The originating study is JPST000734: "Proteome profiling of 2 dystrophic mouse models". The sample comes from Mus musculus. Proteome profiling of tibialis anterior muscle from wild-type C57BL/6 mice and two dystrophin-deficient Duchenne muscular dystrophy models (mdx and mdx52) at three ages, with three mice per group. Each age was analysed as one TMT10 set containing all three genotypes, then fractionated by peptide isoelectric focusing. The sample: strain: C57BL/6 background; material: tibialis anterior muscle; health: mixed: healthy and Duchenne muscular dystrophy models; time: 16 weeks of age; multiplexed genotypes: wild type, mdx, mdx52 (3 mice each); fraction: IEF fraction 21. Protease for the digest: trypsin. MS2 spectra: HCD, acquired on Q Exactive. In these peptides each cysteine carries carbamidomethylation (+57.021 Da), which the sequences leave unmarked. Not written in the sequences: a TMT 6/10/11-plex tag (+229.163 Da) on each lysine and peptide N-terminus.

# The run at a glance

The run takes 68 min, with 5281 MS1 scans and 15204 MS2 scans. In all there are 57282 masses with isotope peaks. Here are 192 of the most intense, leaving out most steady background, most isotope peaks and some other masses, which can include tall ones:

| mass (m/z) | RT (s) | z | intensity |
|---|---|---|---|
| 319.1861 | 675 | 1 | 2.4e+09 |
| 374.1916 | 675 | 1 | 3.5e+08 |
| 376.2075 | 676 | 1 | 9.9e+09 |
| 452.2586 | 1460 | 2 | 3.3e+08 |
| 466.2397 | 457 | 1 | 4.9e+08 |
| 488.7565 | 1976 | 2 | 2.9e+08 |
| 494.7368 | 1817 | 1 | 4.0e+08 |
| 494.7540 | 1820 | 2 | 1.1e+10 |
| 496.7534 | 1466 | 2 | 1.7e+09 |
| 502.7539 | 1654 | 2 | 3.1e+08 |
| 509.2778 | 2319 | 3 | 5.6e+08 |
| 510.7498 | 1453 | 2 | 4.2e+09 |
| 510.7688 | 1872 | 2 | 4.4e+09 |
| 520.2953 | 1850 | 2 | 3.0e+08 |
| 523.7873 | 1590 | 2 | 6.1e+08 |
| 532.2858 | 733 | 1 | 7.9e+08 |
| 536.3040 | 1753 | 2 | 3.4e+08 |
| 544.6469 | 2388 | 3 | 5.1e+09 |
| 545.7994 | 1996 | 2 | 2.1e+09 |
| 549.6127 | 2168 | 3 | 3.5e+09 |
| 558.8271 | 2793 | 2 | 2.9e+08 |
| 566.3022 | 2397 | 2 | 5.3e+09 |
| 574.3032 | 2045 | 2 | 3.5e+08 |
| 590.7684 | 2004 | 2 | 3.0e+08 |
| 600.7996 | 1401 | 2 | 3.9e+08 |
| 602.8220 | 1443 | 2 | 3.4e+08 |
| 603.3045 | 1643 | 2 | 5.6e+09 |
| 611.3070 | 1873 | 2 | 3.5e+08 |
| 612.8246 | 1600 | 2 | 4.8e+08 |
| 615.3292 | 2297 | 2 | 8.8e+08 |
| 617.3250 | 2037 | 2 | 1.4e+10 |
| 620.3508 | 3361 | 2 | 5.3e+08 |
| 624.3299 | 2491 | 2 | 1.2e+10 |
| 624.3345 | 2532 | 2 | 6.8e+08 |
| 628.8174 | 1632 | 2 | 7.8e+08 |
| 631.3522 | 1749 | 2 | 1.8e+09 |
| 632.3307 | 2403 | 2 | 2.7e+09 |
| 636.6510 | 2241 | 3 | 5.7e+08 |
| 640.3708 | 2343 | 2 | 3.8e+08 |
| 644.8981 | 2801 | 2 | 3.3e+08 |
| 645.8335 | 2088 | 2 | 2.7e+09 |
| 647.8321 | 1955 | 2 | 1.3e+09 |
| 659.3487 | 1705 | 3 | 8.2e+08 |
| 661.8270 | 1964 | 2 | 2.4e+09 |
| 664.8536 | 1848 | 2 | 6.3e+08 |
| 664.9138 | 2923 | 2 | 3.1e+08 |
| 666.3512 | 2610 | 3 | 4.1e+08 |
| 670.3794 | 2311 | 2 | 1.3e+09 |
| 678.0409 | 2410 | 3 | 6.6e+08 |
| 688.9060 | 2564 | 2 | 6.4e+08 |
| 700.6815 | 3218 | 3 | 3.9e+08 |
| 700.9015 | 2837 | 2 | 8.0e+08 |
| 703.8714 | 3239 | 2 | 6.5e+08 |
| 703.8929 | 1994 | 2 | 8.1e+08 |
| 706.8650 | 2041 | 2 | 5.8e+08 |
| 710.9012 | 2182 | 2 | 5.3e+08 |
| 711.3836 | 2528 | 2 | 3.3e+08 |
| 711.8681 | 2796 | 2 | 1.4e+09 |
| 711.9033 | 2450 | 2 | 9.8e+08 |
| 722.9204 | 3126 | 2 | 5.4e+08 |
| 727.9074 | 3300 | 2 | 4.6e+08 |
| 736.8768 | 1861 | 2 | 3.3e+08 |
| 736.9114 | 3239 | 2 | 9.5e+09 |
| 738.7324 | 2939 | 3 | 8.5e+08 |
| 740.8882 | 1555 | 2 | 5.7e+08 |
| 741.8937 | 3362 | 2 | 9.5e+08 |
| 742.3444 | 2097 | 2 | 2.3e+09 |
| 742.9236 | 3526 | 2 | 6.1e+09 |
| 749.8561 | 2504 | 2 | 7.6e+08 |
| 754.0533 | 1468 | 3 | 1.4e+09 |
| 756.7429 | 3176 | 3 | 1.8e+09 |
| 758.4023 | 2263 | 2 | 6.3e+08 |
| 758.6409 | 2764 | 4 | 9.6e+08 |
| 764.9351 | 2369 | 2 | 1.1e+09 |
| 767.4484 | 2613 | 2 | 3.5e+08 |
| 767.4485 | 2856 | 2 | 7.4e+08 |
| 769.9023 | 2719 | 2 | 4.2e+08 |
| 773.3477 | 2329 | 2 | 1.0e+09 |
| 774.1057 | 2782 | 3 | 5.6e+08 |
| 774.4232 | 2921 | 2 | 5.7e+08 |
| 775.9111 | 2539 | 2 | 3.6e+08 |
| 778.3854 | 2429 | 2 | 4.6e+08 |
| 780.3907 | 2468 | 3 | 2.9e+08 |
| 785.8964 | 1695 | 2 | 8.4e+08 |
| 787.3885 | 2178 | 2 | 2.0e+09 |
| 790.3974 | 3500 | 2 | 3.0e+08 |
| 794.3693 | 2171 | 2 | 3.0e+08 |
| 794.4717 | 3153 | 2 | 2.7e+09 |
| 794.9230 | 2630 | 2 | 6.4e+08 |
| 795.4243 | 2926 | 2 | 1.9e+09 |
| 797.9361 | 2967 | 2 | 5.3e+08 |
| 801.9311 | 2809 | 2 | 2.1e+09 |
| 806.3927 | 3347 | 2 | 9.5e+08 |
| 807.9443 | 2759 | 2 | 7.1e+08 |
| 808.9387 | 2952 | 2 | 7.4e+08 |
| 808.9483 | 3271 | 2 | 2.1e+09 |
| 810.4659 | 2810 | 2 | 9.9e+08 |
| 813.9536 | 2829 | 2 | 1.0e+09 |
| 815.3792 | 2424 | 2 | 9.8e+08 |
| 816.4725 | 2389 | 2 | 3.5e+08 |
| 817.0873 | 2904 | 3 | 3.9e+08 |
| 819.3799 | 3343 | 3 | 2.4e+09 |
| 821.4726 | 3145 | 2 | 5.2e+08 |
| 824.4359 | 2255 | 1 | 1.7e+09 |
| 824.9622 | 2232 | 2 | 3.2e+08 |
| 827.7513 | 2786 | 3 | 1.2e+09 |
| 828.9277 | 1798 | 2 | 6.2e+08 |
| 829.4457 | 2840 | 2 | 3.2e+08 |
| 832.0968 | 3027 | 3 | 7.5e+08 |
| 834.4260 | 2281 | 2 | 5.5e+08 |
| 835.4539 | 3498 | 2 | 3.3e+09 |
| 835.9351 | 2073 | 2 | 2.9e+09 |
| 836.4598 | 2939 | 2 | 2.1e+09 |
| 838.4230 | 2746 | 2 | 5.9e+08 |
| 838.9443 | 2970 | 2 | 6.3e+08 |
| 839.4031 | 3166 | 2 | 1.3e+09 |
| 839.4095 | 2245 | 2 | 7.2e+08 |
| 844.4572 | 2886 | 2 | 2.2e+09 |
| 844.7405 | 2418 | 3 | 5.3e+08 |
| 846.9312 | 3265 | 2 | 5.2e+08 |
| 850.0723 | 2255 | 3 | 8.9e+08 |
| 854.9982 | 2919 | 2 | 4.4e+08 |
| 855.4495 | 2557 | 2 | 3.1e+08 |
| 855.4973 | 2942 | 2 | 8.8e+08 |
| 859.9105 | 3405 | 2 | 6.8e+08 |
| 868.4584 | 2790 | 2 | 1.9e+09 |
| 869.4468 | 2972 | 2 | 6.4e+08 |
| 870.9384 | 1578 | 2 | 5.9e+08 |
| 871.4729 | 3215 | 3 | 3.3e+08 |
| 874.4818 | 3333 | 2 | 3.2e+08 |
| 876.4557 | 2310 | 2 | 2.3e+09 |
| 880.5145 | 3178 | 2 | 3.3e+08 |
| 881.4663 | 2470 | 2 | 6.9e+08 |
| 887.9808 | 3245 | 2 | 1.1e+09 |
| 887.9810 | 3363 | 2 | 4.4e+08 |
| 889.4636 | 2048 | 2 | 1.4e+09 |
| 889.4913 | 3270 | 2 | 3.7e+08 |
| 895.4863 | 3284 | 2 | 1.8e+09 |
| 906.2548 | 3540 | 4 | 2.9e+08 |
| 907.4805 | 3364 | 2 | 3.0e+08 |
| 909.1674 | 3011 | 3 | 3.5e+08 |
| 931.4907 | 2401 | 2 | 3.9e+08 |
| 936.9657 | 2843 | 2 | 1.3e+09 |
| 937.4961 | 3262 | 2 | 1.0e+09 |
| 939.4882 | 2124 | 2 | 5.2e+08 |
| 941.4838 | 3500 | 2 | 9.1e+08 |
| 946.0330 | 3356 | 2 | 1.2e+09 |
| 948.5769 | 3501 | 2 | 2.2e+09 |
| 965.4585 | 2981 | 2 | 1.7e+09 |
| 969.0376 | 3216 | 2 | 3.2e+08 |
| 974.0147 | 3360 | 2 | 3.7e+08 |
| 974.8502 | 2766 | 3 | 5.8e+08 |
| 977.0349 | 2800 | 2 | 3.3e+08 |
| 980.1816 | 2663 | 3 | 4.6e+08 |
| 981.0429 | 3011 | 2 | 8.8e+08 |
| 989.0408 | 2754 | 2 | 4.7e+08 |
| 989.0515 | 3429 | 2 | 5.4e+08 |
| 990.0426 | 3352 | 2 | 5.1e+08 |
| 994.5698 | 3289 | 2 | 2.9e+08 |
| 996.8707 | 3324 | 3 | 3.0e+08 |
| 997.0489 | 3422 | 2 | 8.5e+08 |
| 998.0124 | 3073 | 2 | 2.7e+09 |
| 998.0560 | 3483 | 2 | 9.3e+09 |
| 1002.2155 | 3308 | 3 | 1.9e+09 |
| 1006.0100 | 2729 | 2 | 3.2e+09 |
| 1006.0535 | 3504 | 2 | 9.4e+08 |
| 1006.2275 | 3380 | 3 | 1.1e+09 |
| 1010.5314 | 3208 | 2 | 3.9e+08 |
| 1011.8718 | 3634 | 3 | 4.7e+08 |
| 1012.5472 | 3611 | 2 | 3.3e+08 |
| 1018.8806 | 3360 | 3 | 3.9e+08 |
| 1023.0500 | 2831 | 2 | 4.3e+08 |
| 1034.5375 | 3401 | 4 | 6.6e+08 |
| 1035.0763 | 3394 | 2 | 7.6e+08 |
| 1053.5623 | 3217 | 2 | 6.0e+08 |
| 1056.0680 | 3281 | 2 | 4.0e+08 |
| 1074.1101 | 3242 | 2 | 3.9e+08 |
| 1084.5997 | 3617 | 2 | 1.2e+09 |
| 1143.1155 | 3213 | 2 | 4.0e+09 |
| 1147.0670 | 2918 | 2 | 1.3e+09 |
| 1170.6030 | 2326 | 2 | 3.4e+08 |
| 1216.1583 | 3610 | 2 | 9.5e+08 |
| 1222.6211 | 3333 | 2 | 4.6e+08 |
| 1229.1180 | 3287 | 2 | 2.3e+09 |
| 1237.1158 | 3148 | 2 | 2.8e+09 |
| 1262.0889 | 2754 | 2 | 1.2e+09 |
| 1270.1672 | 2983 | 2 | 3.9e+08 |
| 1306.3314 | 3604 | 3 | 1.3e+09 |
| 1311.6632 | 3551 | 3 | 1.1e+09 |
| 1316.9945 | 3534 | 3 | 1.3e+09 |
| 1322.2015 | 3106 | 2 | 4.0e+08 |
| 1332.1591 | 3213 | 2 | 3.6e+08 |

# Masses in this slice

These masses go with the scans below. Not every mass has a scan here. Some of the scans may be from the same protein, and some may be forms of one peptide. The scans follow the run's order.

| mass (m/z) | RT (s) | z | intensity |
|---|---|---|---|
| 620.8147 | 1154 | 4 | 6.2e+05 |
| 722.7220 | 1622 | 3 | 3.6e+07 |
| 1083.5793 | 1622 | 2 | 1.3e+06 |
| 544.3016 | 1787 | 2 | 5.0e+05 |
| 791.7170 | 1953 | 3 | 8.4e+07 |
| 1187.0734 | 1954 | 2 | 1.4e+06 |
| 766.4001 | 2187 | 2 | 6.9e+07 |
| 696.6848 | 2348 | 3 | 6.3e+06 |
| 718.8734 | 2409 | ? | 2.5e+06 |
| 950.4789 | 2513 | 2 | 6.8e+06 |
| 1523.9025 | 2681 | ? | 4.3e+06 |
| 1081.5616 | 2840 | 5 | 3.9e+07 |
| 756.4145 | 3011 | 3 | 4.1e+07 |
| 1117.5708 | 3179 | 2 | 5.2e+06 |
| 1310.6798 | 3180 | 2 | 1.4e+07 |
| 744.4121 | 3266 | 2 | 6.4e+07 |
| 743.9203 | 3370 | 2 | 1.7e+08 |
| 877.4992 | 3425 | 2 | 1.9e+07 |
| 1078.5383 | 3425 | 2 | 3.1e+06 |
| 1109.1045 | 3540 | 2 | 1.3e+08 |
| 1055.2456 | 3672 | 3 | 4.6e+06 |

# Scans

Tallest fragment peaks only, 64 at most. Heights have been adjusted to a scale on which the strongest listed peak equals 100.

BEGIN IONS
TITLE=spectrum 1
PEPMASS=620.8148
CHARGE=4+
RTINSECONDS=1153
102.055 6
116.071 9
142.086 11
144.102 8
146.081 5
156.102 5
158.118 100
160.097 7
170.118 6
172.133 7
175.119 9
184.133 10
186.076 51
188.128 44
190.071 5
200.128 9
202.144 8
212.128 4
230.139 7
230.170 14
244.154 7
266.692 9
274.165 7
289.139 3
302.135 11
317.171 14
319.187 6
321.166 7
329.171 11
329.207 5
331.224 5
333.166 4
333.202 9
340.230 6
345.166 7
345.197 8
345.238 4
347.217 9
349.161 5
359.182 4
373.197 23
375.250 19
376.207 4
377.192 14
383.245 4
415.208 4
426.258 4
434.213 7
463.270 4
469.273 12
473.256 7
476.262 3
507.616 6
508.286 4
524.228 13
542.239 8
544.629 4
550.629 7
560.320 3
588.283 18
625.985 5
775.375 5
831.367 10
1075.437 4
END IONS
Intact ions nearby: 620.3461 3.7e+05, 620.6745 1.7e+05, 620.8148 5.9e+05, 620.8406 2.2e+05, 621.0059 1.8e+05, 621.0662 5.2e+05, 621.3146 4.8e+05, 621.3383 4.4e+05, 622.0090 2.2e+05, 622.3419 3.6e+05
Possible sequences:
1) DQDQDEDEEEKEKR (firm)
Source protein: General transcription factor IIF subunit 1 (Gtf2f1, Q3THK3)
Labelled peaks: 102.055 = Imm-E, 175.119 = y1, 230.170 = intact tag, 266.692 = y2^2+, 340.230 = y4^3+, 345.197 = b1, 383.245 = y5^3+, 426.258 = y6^3+, 469.273 = y7^3+, 473.256 = b2, 507.616 = y8^3+, 550.629 = y9^3+, 588.283 = b3, 831.367 = b5, 1075.437 = b7

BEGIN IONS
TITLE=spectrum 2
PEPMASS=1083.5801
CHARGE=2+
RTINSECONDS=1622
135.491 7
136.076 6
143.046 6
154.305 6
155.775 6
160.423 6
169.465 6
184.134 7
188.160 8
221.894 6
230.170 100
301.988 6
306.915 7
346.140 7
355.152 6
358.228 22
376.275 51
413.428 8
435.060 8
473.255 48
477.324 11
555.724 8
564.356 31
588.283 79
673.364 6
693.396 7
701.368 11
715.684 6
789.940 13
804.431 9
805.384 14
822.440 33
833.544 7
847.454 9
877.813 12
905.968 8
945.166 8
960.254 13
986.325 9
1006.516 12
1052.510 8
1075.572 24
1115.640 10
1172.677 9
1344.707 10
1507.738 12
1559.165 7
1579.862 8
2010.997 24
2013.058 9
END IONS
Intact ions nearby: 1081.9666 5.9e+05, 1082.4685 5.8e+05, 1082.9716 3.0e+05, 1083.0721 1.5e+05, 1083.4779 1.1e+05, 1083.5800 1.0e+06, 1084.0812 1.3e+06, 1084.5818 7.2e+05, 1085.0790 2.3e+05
Possible sequences:
1) QDDLGKGGN[Deamidated]EESTK (firm)
Source protein: Superoxide dismutase [Cu-Zn] (Sod1, P08228)
Labelled peaks: 230.170 = intact tag, 358.228 = b1, 376.275 = y1, 473.255 = b2, 477.324 = y2, 564.356 = y3, 588.283 = b3, 693.396 = y4, 701.368 = b4, 789.940 = y11^2+, 804.431 = y5-H2O, 822.440 = y5, 847.454 = y12^2+, 1115.640 = b6, 1172.677 = b7, 1344.707 = b9

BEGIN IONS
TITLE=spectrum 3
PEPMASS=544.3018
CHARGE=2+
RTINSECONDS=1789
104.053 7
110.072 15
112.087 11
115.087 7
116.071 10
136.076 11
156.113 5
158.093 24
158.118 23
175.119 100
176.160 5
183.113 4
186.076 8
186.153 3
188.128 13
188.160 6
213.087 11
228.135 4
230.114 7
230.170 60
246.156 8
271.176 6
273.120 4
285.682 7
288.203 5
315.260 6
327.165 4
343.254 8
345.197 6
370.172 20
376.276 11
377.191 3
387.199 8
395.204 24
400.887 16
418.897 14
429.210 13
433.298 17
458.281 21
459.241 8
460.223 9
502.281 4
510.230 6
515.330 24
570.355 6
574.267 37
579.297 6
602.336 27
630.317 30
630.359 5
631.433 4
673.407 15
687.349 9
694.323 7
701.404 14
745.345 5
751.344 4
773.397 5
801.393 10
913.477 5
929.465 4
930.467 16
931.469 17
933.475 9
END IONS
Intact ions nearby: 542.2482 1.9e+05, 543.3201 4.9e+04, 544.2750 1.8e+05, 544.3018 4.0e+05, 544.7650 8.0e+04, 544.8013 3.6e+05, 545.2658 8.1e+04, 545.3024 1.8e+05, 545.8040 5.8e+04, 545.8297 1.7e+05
Possible sequences:
1) LDSGVPDR (good)
Source protein: Ig-like domain-containing protein (I6L998)
Labelled peaks: 112.087 = Imm-R-NH3, 158.093 = y1-NH3, 175.119 = y1, 230.170 = intact tag, 273.120 = y2-NH3, 315.260 = a1, 343.254 = b1, 370.172 = y3-NH3, 387.199 = y3, 458.281 = b2, 602.336 = b4, 630.317 = y6, 673.407 = a5, 701.404 = b5, 745.345 = y7, 913.477 = b7
Probable second peptide in the scan: FSDDGYR, charge 2, m/z 544.76; its peaks: 395.204 = y3, 510.230 = y4, 579.297 = b3, 694.323 = b4, 751.344 = b5

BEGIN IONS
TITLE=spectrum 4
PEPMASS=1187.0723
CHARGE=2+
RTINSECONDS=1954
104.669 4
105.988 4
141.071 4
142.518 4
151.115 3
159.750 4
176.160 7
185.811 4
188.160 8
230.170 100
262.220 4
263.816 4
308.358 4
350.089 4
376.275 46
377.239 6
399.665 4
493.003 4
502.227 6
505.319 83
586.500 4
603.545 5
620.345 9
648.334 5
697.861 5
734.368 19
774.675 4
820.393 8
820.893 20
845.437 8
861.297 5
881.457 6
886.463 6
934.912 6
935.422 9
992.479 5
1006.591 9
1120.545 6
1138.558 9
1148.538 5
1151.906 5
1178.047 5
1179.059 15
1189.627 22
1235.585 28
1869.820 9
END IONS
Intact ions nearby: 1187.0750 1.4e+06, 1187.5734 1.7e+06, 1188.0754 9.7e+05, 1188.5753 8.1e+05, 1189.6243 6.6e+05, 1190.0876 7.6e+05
Possible sequences:
1) FQNDRTEDEQFNDEK (firm)
Source protein: Calcium-binding protein 39 (Cab39, Q06138)
Labelled peaks: 230.170 = intact tag, 376.275 = y1, 377.239 = b1, 502.227 = internal DRTE, 505.319 = y2, 620.345 = y3, 734.368 = b4, 881.457 = y5, 934.912 = b13^2+, 1138.558 = y7, 1235.585 = b8

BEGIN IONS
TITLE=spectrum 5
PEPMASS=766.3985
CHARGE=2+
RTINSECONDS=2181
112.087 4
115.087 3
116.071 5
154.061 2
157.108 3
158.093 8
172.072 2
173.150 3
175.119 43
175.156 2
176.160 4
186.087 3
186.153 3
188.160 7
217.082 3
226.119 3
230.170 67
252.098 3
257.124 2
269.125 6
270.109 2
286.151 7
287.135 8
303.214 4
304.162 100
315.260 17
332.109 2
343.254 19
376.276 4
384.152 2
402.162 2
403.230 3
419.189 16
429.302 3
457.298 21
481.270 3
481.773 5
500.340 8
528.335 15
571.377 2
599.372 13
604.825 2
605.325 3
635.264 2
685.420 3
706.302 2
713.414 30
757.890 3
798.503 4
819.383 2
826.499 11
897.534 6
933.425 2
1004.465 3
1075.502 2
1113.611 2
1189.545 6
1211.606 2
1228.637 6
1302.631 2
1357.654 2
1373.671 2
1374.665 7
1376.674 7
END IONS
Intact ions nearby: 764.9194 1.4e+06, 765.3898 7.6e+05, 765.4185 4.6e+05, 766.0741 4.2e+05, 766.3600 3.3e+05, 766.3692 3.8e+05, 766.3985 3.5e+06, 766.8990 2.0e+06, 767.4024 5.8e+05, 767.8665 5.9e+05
Possible sequences:
1) INAANIATDDER (firm)
Source protein: Sodium/potassium-transporting ATPase subunit beta-2 (Atp1b2, P14231)
Labelled peaks: 112.087 = Imm-R-NH3, 157.108 = y1-H2O, 158.093 = y1-NH3, 175.119 = y1, 186.087 = internal NA, 217.082 = internal TD, 230.170 = intact tag, 257.124 = internal NAA, 286.151 = y2-H2O, 287.135 = y2-NH3, 304.162 = y2, 315.260 = a1, 332.109 = internal TDD, 343.254 = b1, 402.162 = y3-NH3, 419.189 = y3, 429.302 = a2, 457.298 = b2, 500.340 = a3, 528.335 = b3, 571.377 = a4, 599.372 = b4, 635.264 = y5, 685.420 = a5, 706.302 = y6, 713.414 = b5, 757.890 = p-NH3^2+, 798.503 = a6, 819.383 = y7, 826.499 = b6, 897.534 = b7, 933.425 = y8, 1004.465 = y9, 1075.502 = y10, 1113.611 = b9, 1189.545 = y11, 1211.606 = b10-NH3, 1228.637 = b10

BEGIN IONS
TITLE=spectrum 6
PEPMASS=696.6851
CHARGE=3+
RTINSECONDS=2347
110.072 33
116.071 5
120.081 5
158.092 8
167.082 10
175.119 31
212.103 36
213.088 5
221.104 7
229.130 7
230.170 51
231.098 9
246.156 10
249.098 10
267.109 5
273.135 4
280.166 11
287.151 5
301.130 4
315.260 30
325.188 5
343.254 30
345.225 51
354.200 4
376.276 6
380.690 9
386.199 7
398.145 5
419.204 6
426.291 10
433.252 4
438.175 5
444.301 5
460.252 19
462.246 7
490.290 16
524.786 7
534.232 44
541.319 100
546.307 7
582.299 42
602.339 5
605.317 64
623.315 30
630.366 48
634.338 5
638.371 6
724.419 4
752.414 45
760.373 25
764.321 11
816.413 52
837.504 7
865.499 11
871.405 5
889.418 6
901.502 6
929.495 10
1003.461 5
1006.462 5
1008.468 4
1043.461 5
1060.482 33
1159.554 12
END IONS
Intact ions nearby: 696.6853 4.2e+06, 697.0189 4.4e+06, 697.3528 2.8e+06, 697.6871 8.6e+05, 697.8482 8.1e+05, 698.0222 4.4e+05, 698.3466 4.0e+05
Possible sequences:
1) IM[Oxidation]DPNIVGNEHYDVAR (firm)
Source protein: ATP synthase F(1) complex catalytic subunit beta, mitochondrial (Atp5f1b, P56480)
Labelled peaks: 110.072 = Imm-H, 158.092 = y1-NH3, 175.119 = y1, 212.103 = internal PN, 213.088 = internal DP, 229.130 = y2-NH3, 230.170 = intact tag, 246.156 = y2, 249.098 = internal EH-H2O, 267.109 = internal EH, 273.135 = internal HY-CO, 301.130 = internal HY, 315.260 = a1, 325.188 = internal PNI, 343.254 = b1, 345.225 = y3, 380.690 = y6^2+, 426.291 = b2-CH4SO, 438.175 = internal GNEH, 460.252 = y4, 490.290 = b2, 541.319 = b3-CH4SO, 605.317 = b3, 623.315 = y5, 638.371 = b4-CH4SO, 752.414 = b5-CH4SO, 760.373 = y6, 816.413 = b5, 865.499 = b6-CH4SO, 871.405 = y7-H2O, 889.418 = y7, 901.502 = a6, 929.495 = b6, 1003.461 = y8, 1043.461 = y9-NH3, 1060.482 = y9, 1159.554 = y10

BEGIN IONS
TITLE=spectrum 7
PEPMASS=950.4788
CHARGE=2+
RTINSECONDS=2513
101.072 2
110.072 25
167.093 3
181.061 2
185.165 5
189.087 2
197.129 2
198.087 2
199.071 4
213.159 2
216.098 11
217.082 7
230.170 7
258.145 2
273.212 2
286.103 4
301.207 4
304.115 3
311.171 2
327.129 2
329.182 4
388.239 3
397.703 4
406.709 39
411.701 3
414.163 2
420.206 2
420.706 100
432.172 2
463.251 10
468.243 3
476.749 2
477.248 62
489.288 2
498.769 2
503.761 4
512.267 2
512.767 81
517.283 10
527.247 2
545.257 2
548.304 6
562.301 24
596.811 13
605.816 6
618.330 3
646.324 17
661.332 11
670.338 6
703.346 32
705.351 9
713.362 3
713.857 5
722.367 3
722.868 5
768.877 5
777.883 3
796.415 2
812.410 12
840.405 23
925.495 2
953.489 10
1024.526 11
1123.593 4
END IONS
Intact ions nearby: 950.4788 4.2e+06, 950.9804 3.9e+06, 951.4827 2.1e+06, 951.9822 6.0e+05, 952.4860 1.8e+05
Possible sequences:
1) ASEEGHLAVSESQLVD (firm)
Source protein: Solute carrier family 41 member 3 (Slc41a3, Q921R8)
Labelled peaks: 101.072 = Imm-Q, 110.072 = Imm-H, 185.165 = internal LV-CO, 189.087 = internal SE-CO, 198.087 = internal SQ-H2O, 199.071 = internal SE-H2O, 213.159 = internal LV, 216.098 = internal SQ, 217.082 = internal SE, 230.170 = intact tag, 258.145 = internal AVS, 273.212 = a1, 286.103 = internal SES-H2O, 301.207 = b1, 304.115 = internal SES, 311.171 = internal SQL-H2O, 329.182 = internal SQL, 388.239 = b2, 432.172 = internal SESQ, 489.288 = a3, 503.761 = b8-H2O^2+, 512.767 = b8^2+, 517.283 = b3, 562.301 = b9^2+, 596.811 = b10-H2O^2+, 605.816 = b10^2+, 618.330 = a4, 646.324 = b4, 661.332 = b11-H2O^2+, 670.338 = b11^2+, 703.346 = b5, 713.857 = b12^2+, 768.877 = b13-H2O^2+, 777.883 = b13^2+, 812.410 = a6, 840.405 = b6, 925.495 = a7, 953.489 = b7, 1024.526 = b8, 1123.593 = b9

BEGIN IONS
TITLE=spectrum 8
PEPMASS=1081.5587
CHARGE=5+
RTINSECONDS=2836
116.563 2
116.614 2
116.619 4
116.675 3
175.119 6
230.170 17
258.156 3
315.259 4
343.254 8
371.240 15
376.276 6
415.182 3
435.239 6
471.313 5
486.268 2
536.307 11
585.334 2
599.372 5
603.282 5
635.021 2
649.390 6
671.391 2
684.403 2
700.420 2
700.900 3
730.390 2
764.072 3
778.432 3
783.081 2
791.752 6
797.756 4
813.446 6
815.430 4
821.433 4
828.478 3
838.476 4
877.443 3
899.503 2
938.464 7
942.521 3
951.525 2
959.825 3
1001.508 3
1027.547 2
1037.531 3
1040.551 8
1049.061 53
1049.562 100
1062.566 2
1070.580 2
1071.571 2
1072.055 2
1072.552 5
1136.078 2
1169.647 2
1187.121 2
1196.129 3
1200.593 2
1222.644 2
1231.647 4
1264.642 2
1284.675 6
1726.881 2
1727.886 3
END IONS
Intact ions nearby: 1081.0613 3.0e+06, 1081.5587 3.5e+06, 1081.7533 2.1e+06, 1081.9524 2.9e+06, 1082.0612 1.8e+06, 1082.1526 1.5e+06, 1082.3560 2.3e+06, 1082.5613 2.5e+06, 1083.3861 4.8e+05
Possible sequences:
1) EEN[Deamidated]KTQEKPEGTETTAPTTNGSLGDPSKEVEYVCELCK at M+1 (good)
Source protein: LIM and cysteine-rich domains protein 1 (Lmcd1, Q8VEE1)
Labelled peaks: 230.170 = intact tag, 376.276 = y1, 536.307 = y2, 603.282 = b3, 649.390 = y3, 671.391 = internal PSKE, 730.390 = b13^3+, 764.072 = b14^3+, 778.432 = y4, 797.756 = b15^3+, 821.433 = b16^3+, 838.476 = b8^2+, 899.503 = internal PSKEVE, 938.464 = y5, 942.521 = b4-H2O, 951.525 = b10^2+, 1037.531 = y6, 1136.078 = y15^2+, 1187.121 = b15-H2O^2+, 1196.129 = b15^2+, 1200.593 = y7, 1222.644 = b16-H2O^2+, 1231.647 = b16^2+, 1264.642 = y18^2+

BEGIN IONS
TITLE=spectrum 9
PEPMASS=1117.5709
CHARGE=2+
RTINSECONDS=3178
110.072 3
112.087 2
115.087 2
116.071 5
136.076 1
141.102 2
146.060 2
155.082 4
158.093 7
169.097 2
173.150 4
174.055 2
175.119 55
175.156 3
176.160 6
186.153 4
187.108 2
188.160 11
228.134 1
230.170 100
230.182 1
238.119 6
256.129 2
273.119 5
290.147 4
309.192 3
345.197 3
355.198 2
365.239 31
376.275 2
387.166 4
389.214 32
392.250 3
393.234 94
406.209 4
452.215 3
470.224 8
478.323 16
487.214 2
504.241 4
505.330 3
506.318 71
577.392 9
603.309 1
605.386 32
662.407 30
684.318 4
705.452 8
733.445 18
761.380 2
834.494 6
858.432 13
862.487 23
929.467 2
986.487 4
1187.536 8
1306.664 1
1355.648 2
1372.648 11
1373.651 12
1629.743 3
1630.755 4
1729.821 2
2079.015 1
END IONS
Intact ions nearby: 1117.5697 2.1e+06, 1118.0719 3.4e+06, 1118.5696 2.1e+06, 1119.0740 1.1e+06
Possible sequences:
1) YLVGAEPAW[Dioxidation]GAPGTVDVDR (good)
Source protein: Mitochondrial-processing peptidase subunit alpha (Pmpca, Q9DC61)
Labelled peaks: 112.087 = Imm-R-NH3, 136.076 = Imm-Y, 141.102 = internal PA-CO, 155.082 = internal PG, 158.093 = y1-NH3, 169.097 = internal PA, 175.119 = y1, 228.134 = internal VGA, 230.170 = intact tag, 238.119 = internal PGT-H2O, 256.129 = internal PGT, 273.119 = y2-NH3, 290.147 = y2, 355.198 = internal PGTV, 365.239 = a1, 387.166 = internal PAW[Dioxidation], 389.214 = y3, 393.234 = b1, 470.224 = internal PGTVD, 478.323 = a2, 487.214 = y4-NH3, 504.241 = y4, 506.318 = b2, 577.392 = a3, 603.309 = y5, 605.386 = b3, 662.407 = b4, 705.452 = a5, 733.445 = b5, 761.380 = y7, 834.494 = a6, 858.432 = y8, 862.487 = b6, 929.467 = y9, 986.487 = y10, 1187.536 = y11-NH3, 1372.648 = y13, 1373.651 = y13 iso1, 1629.743 = y16, 1630.755 = y16 iso1

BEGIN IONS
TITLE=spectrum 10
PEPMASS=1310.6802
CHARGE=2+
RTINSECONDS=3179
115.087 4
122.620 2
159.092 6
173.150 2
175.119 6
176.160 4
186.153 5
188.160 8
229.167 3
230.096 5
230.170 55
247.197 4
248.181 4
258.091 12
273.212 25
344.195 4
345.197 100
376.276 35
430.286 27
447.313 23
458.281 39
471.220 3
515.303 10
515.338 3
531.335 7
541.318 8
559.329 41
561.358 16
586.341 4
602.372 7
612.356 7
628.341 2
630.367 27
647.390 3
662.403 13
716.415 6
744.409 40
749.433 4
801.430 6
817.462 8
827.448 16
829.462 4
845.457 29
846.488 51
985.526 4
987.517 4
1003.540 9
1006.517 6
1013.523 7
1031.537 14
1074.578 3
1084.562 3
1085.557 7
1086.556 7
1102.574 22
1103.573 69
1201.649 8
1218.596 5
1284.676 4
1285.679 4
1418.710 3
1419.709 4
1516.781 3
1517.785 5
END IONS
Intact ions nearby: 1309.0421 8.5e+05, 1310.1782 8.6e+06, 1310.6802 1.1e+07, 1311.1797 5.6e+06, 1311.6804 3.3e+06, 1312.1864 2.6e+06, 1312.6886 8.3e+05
Possible sequences:
1) DITANTWAVTVDPCPSTNAK at M+1 (firm)
Source protein: Protein phosphatase 1 regulatory subunit 3A (Ppp1r3a, Q99MR9)
Labelled peaks: 159.092 = Imm-W, 230.096 = internal PC-CO, 230.170 = intact tag, 258.091 = internal PC, 345.197 = b1, 376.276 = y1, 430.286 = a2, 447.313 = y2, 458.281 = b2, 471.220 = internal PSTNA, 531.335 = a3, 541.318 = b3-H2O, 559.329 = b3, 561.358 = y3, 602.372 = a4, 612.356 = b4-H2O, 630.367 = b4, 662.403 = y4, 716.415 = a5, 744.409 = b5, 749.433 = y5, 817.462 = a6, 827.448 = b6-H2O, 829.462 = y6-NH3, 845.457 = b6, 846.488 = y6, 1003.540 = a7, 1006.517 = y7, 1013.523 = b7-H2O, 1031.537 = b7, 1074.578 = a8, 1084.562 = b8-H2O, 1085.557 = b8-H2O iso1, 1086.556 = b8-H2O iso2, 1102.574 = b8, 1103.573 = y8, 1201.649 = b9, 1218.596 = y9, 1284.676 = b10-H2O, 1285.679 = b10-H2O iso1, 1418.710 = y11, 1419.709 = y11 iso1, 1516.781 = b12, 1517.785 = y12

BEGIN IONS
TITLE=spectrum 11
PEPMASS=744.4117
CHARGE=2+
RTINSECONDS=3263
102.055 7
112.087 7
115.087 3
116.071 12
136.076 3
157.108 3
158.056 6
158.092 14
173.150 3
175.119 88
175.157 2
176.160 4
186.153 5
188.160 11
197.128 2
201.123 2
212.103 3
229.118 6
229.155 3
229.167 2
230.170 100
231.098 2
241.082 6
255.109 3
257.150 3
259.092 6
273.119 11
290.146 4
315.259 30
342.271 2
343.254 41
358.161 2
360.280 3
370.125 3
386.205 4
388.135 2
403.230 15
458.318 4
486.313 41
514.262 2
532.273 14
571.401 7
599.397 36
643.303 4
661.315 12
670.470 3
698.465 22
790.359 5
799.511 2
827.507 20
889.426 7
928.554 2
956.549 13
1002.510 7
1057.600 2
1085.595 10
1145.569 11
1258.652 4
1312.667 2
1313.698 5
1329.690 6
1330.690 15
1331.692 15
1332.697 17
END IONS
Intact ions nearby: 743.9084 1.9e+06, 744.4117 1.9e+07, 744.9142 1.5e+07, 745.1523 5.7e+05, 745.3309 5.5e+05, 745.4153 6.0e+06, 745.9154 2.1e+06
Possible sequences:
1) IQ[Deamidated]LLEEELDR (good)
Source protein: Tropomyosin alpha-4 chain (Tpm4, Q6IRU2)
Labelled peaks: 102.055 = Imm-E, 112.087 = Imm-R-NH3, 157.108 = y1-H2O, 158.092 = y1-NH3, 175.119 = y1, 201.123 = internal LD-CO, 229.118 = internal LD, 230.170 = intact tag, 231.098 = internal EE-CO, 241.082 = internal EE-H2O, 259.092 = internal EE, 273.119 = y2-NH3, 290.146 = y2, 315.259 = a1, 343.254 = b1, 358.161 = internal ELD, 370.125 = internal EEE-H2O, 386.205 = y3-NH3, 388.135 = internal EEE, 403.230 = y3, 514.262 = y4-H2O, 532.273 = y4, 643.303 = y5-H2O, 661.315 = y5, 670.470 = a4, 698.465 = b4, 790.359 = y6, 799.511 = a5, 827.507 = b5, 928.554 = a6, 956.549 = b6, 1057.600 = a7, 1085.595 = b7, 1145.569 = y9, 1313.698 = b9

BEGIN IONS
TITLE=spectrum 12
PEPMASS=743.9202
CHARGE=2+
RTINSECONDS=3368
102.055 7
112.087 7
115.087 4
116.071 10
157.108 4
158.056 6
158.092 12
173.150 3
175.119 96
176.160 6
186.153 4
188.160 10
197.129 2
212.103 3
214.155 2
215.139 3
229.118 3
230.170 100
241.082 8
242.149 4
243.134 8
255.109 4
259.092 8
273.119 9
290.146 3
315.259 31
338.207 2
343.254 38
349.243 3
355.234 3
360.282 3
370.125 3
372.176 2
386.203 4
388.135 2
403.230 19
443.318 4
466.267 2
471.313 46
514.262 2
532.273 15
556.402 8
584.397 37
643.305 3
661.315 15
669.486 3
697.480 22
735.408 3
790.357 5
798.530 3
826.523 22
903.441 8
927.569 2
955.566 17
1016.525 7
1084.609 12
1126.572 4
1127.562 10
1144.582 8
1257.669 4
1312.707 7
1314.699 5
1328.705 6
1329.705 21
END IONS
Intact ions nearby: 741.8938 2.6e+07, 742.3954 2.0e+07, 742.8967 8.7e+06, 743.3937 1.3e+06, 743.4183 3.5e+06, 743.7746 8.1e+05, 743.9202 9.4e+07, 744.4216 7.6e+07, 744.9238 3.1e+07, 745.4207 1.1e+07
Against scan 11, the neutral mass is about 0.98 Da lighter. Shared peaks include scan 11's b1, y1, y2, y3, y4, y5 and y6. Moved by the same mass: scan 11's b4 to 697.480, b5 to 826.523, b6 to 955.566, b7 to 1084.609, y9 to 1144.582.
Possible sequences:
1) IQLLEEELDR (firm)
Source protein: Tropomyosin alpha-4 chain (Tpm4, Q6IRU2)
Labelled peaks: 102.055 = Imm-E, 112.087 = Imm-R-NH3, 157.108 = y1-H2O, 158.092 = y1-NH3, 175.119 = y1, 214.155 = internal QL-CO, 215.139 = internal LE-CO, 229.118 = internal LD, 230.170 = intact tag, 241.082 = internal EE-H2O, 242.149 = internal QL, 243.134 = internal LE, 259.092 = internal EE, 273.119 = y2-NH3, 290.146 = y2, 315.259 = a1, 343.254 = b1, 355.234 = internal QLL, 370.125 = internal EEE-H2O, 372.176 = internal LEE, 386.203 = y3-NH3, 388.135 = internal EEE, 403.230 = y3, 443.318 = a2, 471.313 = b2, 514.262 = y4-H2O, 532.273 = y4, 556.402 = a3, 584.397 = b3, 643.305 = y5-H2O, 661.315 = y5, 669.486 = a4, 697.480 = b4, 735.408 = p-NH3^2+, 790.357 = y6, 798.530 = a5, 826.523 = b5, 903.441 = y7, 927.569 = a6, 955.566 = b6, 1016.525 = y8, 1084.609 = b7, 1126.572 = y9-H2O, 1127.562 = y9-NH3, 1144.582 = y9

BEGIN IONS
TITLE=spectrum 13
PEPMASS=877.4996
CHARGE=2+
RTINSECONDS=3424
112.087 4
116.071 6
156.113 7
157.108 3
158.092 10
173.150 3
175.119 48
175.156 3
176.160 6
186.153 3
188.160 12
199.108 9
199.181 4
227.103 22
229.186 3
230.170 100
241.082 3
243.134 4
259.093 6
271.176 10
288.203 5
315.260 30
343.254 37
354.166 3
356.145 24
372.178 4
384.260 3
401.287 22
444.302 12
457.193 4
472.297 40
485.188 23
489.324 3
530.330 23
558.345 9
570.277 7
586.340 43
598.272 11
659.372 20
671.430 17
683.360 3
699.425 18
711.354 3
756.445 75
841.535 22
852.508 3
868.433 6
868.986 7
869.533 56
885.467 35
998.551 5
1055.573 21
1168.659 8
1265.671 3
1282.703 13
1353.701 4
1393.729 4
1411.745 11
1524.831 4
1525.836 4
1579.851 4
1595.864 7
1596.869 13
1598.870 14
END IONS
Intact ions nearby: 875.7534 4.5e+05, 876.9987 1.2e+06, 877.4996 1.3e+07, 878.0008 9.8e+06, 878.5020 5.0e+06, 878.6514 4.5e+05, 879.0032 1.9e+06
Possible sequences:
1) LENLGIPEEELLR (firm)
Source protein: Protein Dr1 (Dr1, Q91WV0)
Labelled peaks: 112.087 = Imm-R-NH3, 157.108 = y1-H2O, 158.092 = y1-NH3, 175.119 = y1, 199.108 = internal PE-CO, 227.103 = internal PE, 230.170 = intact tag, 241.082 = internal EE-H2O, 243.134 = internal EL, 259.093 = internal EE, 271.176 = y2-NH3, 288.203 = y2, 315.260 = a1, 343.254 = b1, 354.166 = internal EEL-H2O, 356.145 = internal PEE, 372.178 = internal EEL, 384.260 = y3-NH3, 401.287 = y3, 444.302 = a2, 472.297 = b2, 485.188 = internal PEEE, 530.330 = y4, 558.345 = a3, 586.340 = b3, 598.272 = internal PEEEL, 659.372 = y5, 671.430 = a4, 699.425 = b4, 711.354 = internal PEEELL, 756.445 = b5, 841.535 = a6, 852.508 = b6-NH3, 868.433 = y7-NH3, 868.986 = p-NH3^2+, 869.533 = b6, 885.467 = y7, 998.551 = y8, 1055.573 = y9, 1168.659 = y10, 1265.671 = y11-NH3, 1282.703 = y11, 1353.701 = b10, 1393.729 = y12-H2O, 1411.745 = y12

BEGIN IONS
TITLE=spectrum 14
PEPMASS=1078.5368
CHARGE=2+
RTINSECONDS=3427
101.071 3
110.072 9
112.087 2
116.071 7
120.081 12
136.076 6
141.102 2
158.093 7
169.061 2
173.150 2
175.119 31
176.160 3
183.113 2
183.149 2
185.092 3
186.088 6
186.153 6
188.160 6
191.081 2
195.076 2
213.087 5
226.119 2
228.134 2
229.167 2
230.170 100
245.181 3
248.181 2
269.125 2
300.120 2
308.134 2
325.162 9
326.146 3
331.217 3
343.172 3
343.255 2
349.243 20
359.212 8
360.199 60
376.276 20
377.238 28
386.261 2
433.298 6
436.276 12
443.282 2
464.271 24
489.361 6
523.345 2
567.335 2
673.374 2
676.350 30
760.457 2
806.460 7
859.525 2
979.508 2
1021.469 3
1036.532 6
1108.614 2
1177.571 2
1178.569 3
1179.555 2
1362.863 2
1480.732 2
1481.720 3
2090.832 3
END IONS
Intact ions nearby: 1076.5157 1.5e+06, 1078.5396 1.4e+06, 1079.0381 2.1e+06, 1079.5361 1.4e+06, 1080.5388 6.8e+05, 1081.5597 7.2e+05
Possible sequences:
1) FSPDLW[Trp->Kynurenin]GVSVCTVDGQR (good)
Source protein: Glutaminase kidney isoform, mitochondrial (Gls, D3Z7P3)
Labelled peaks: 101.071 = Imm-Q, 112.087 = Imm-R-NH3, 120.081 = Imm-F, 158.093 = y1-NH3, 175.119 = y1, 185.092 = internal SP, 186.088 = internal GQ, 213.087 = internal PD, 230.170 = intact tag, 300.120 = internal SPD, 343.172 = y3-NH3, 349.243 = a1, 360.199 = y3, 377.238 = b1, 436.276 = a2, 464.271 = b2, 676.350 = b4, 979.508 = b6, 1021.469 = y9, 1036.532 = b7, 1177.571 = y11, 1178.569 = y11 iso1, 1480.732 = y13, 1481.720 = b11

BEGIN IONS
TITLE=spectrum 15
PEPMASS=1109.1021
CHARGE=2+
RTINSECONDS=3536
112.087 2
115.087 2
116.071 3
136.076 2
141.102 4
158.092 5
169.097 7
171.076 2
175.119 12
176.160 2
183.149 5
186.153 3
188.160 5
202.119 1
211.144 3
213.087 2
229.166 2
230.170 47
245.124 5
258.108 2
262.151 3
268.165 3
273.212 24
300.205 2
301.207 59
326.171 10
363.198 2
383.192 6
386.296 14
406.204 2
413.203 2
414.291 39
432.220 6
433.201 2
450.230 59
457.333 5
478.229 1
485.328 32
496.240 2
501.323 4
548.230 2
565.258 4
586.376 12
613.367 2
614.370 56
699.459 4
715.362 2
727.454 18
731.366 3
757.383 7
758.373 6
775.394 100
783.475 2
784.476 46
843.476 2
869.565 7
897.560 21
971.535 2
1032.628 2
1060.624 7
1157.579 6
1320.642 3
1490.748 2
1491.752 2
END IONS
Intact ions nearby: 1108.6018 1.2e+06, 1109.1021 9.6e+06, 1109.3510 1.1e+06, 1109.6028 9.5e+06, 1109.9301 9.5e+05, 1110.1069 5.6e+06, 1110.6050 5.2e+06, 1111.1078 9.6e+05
Possible sequences:
1) AIAELGIYPAVDPLDSTSR (firm)
Source protein: ATP synthase F(1) complex catalytic subunit beta, mitochondrial (Atp5f1b, P56480)
Labelled peaks: 112.087 = Imm-R-NH3, 136.076 = Imm-Y, 141.102 = internal PA-CO, 158.092 = y1-NH3, 169.097 = internal PA, 175.119 = y1, 183.149 = internal PL-CO, 211.144 = internal PL, 213.087 = internal DP, 230.170 = intact tag, 245.124 = y2-NH3, 262.151 = y2, 268.165 = internal PAV, 273.212 = a1, 301.207 = b1, 326.171 = internal DPL, 363.198 = y3, 383.192 = internal PAVD, 386.296 = a2, 413.203 = internal PLDS, 414.291 = b2, 432.220 = y4-H2O, 433.201 = y4-NH3, 450.230 = y4, 457.333 = a3, 485.328 = b3, 548.230 = y5-NH3, 565.258 = y5, 586.376 = a4, 614.370 = b4, 699.459 = a5, 727.454 = b5, 757.383 = y7-H2O, 758.373 = y7-NH3, 775.394 = y7, 784.476 = b6, 869.565 = a7, 897.560 = b7, 1032.628 = a8, 1060.624 = b8, 1157.579 = y11, 1320.642 = y12, 1490.748 = y14, 1491.752 = y14 iso1

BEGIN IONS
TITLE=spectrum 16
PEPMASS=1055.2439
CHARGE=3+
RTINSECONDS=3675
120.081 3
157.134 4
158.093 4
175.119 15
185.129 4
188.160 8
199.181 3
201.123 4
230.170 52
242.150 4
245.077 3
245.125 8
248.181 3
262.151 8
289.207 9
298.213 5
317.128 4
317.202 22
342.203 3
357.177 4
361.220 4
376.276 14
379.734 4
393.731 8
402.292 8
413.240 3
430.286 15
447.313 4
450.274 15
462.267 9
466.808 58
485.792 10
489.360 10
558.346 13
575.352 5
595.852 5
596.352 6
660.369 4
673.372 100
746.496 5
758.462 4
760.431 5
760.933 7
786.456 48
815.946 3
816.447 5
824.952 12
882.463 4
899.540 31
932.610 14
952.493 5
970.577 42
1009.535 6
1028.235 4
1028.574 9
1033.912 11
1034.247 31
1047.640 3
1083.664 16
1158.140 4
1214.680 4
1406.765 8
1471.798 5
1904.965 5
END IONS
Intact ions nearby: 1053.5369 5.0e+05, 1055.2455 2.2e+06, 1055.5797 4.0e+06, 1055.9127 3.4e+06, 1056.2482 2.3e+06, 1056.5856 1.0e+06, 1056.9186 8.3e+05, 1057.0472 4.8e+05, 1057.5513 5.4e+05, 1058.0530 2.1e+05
Possible sequences:
1) SLQDIIAILGM[Oxidation]DELSEE[Methyl]DKLTVSR (fair)
2) SLQDIIAILGM[Oxidation]DELSE[Methyl]EDKLTVSR (speculative)
Source protein: ATP synthase F(1) complex catalytic subunit beta, mitochondrial (Atp5f1b, P56480)
Labelled peaks for the leading candidate: 157.134 = internal IA-CO, 158.093 = y1-NH3, 175.119 = y1, 185.129 = internal IA, 201.123 = internal LS, 230.170 = intact tag, 242.150 = internal LQ, 245.077 = internal DE, 245.125 = y2-NH3, 262.151 = y2, 289.207 = a1, 298.213 = internal IIA, 317.202 = b1, 342.203 = internal DII, 357.177 = internal LQD, 361.220 = y3, 402.292 = a2, 413.240 = internal DIIA, 430.286 = b2, 462.267 = y4, 466.808 = y6^2+, 558.346 = b3, 575.352 = y5, 595.852 = y8^2+, 596.352 = y8^2+ iso1, 660.369 = y9^2+, 673.372 = b4, 758.462 = a5, 760.431 = y11^2+, 760.933 = y11^2+ iso1, 786.456 = b5, 815.946 = y12-H2O^2+, 816.447 = y12-H2O^2+ iso1, 824.952 = y12^2+, 882.463 = y13^2+, 899.540 = b6, 932.610 = y6, 970.577 = b7, 1033.912 = p-CH4SO^3+, 1034.247 = p-CH4SO^3+ iso1, 1047.640 = y7, 1083.664 = b8, 1406.765 = y10

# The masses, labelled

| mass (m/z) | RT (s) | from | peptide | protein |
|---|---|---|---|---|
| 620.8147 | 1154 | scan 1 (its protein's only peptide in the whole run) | DQDQDEDEEEKEKR | Gtf2f1 (rests on one peptide) |
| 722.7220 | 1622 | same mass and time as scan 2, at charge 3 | QDDLGKGGN[Deamidated]EESTK | Sod1 |
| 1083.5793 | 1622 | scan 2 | QDDLGKGGN[Deamidated]EESTK | Sod1 |
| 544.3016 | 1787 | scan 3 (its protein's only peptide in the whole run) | LDSGVPDR | Ig-like domain-containing protein (I6L998) (rests on one peptide) |
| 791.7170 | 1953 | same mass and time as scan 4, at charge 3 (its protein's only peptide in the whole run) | FQNDRTEDEQFNDEK | Cab39 (rests on one peptide) |
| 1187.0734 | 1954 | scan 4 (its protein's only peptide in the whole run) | FQNDRTEDEQFNDEK | Cab39 (rests on one peptide) |
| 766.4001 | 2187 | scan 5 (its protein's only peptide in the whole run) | INAANIATDDER | Atp1b2 (rests on one peptide) |
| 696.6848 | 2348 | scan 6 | IM[Oxidation]DPNIVGNEHYDVAR | Atp5f1b |
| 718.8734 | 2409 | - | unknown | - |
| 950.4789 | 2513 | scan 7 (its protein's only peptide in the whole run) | ASEEGHLAVSESQLVD | Slc41a3 (rests on one peptide) |
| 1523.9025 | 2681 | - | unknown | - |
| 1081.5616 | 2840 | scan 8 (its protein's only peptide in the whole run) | EEN[Deamidated]KTQEKPEGTETTAPTTNGSLGDPSKEVEYVCELCK at M+1 | Lmcd1 (rests on one peptide) |
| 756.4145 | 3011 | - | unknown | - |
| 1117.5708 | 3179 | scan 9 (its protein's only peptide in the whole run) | YLVGAEPAW[Dioxidation]GAPGTVDVDR | Pmpca (rests on one peptide) |
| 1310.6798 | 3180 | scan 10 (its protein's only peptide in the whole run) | DITANTWAVTVDPCPSTNAK at M+1 | Ppp1r3a (rests on one peptide) |
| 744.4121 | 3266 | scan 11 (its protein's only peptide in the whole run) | IQ[Deamidated]LLEEELDR | Tpm4 (rests on one peptide) |
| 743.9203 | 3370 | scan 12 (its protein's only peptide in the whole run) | IQLLEEELDR | Tpm4 (rests on one peptide) |
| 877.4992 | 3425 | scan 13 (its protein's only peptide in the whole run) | LENLGIPEEELLR | Dr1 (rests on one peptide) |
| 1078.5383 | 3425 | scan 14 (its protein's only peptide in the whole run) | FSPDLW[Trp->Kynurenin]GVSVCTVDGQR | Gls (rests on one peptide) |
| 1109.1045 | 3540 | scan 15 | AIAELGIYPAVDPLDSTSR | Atp5f1b |
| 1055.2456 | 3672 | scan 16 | SLQDIIAILGM[Oxidation]DELSEE[Methyl]DKLTVSR (site uncertain) | Atp5f1b |

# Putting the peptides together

- Scans 6, 15 and 16: 3 peptides of ATP synthase F(1) complex catalytic subunit beta, mitochondrial (Atp5f1b, P56480). These scans cover residues 388-422 and 433-456 of its 529 residues.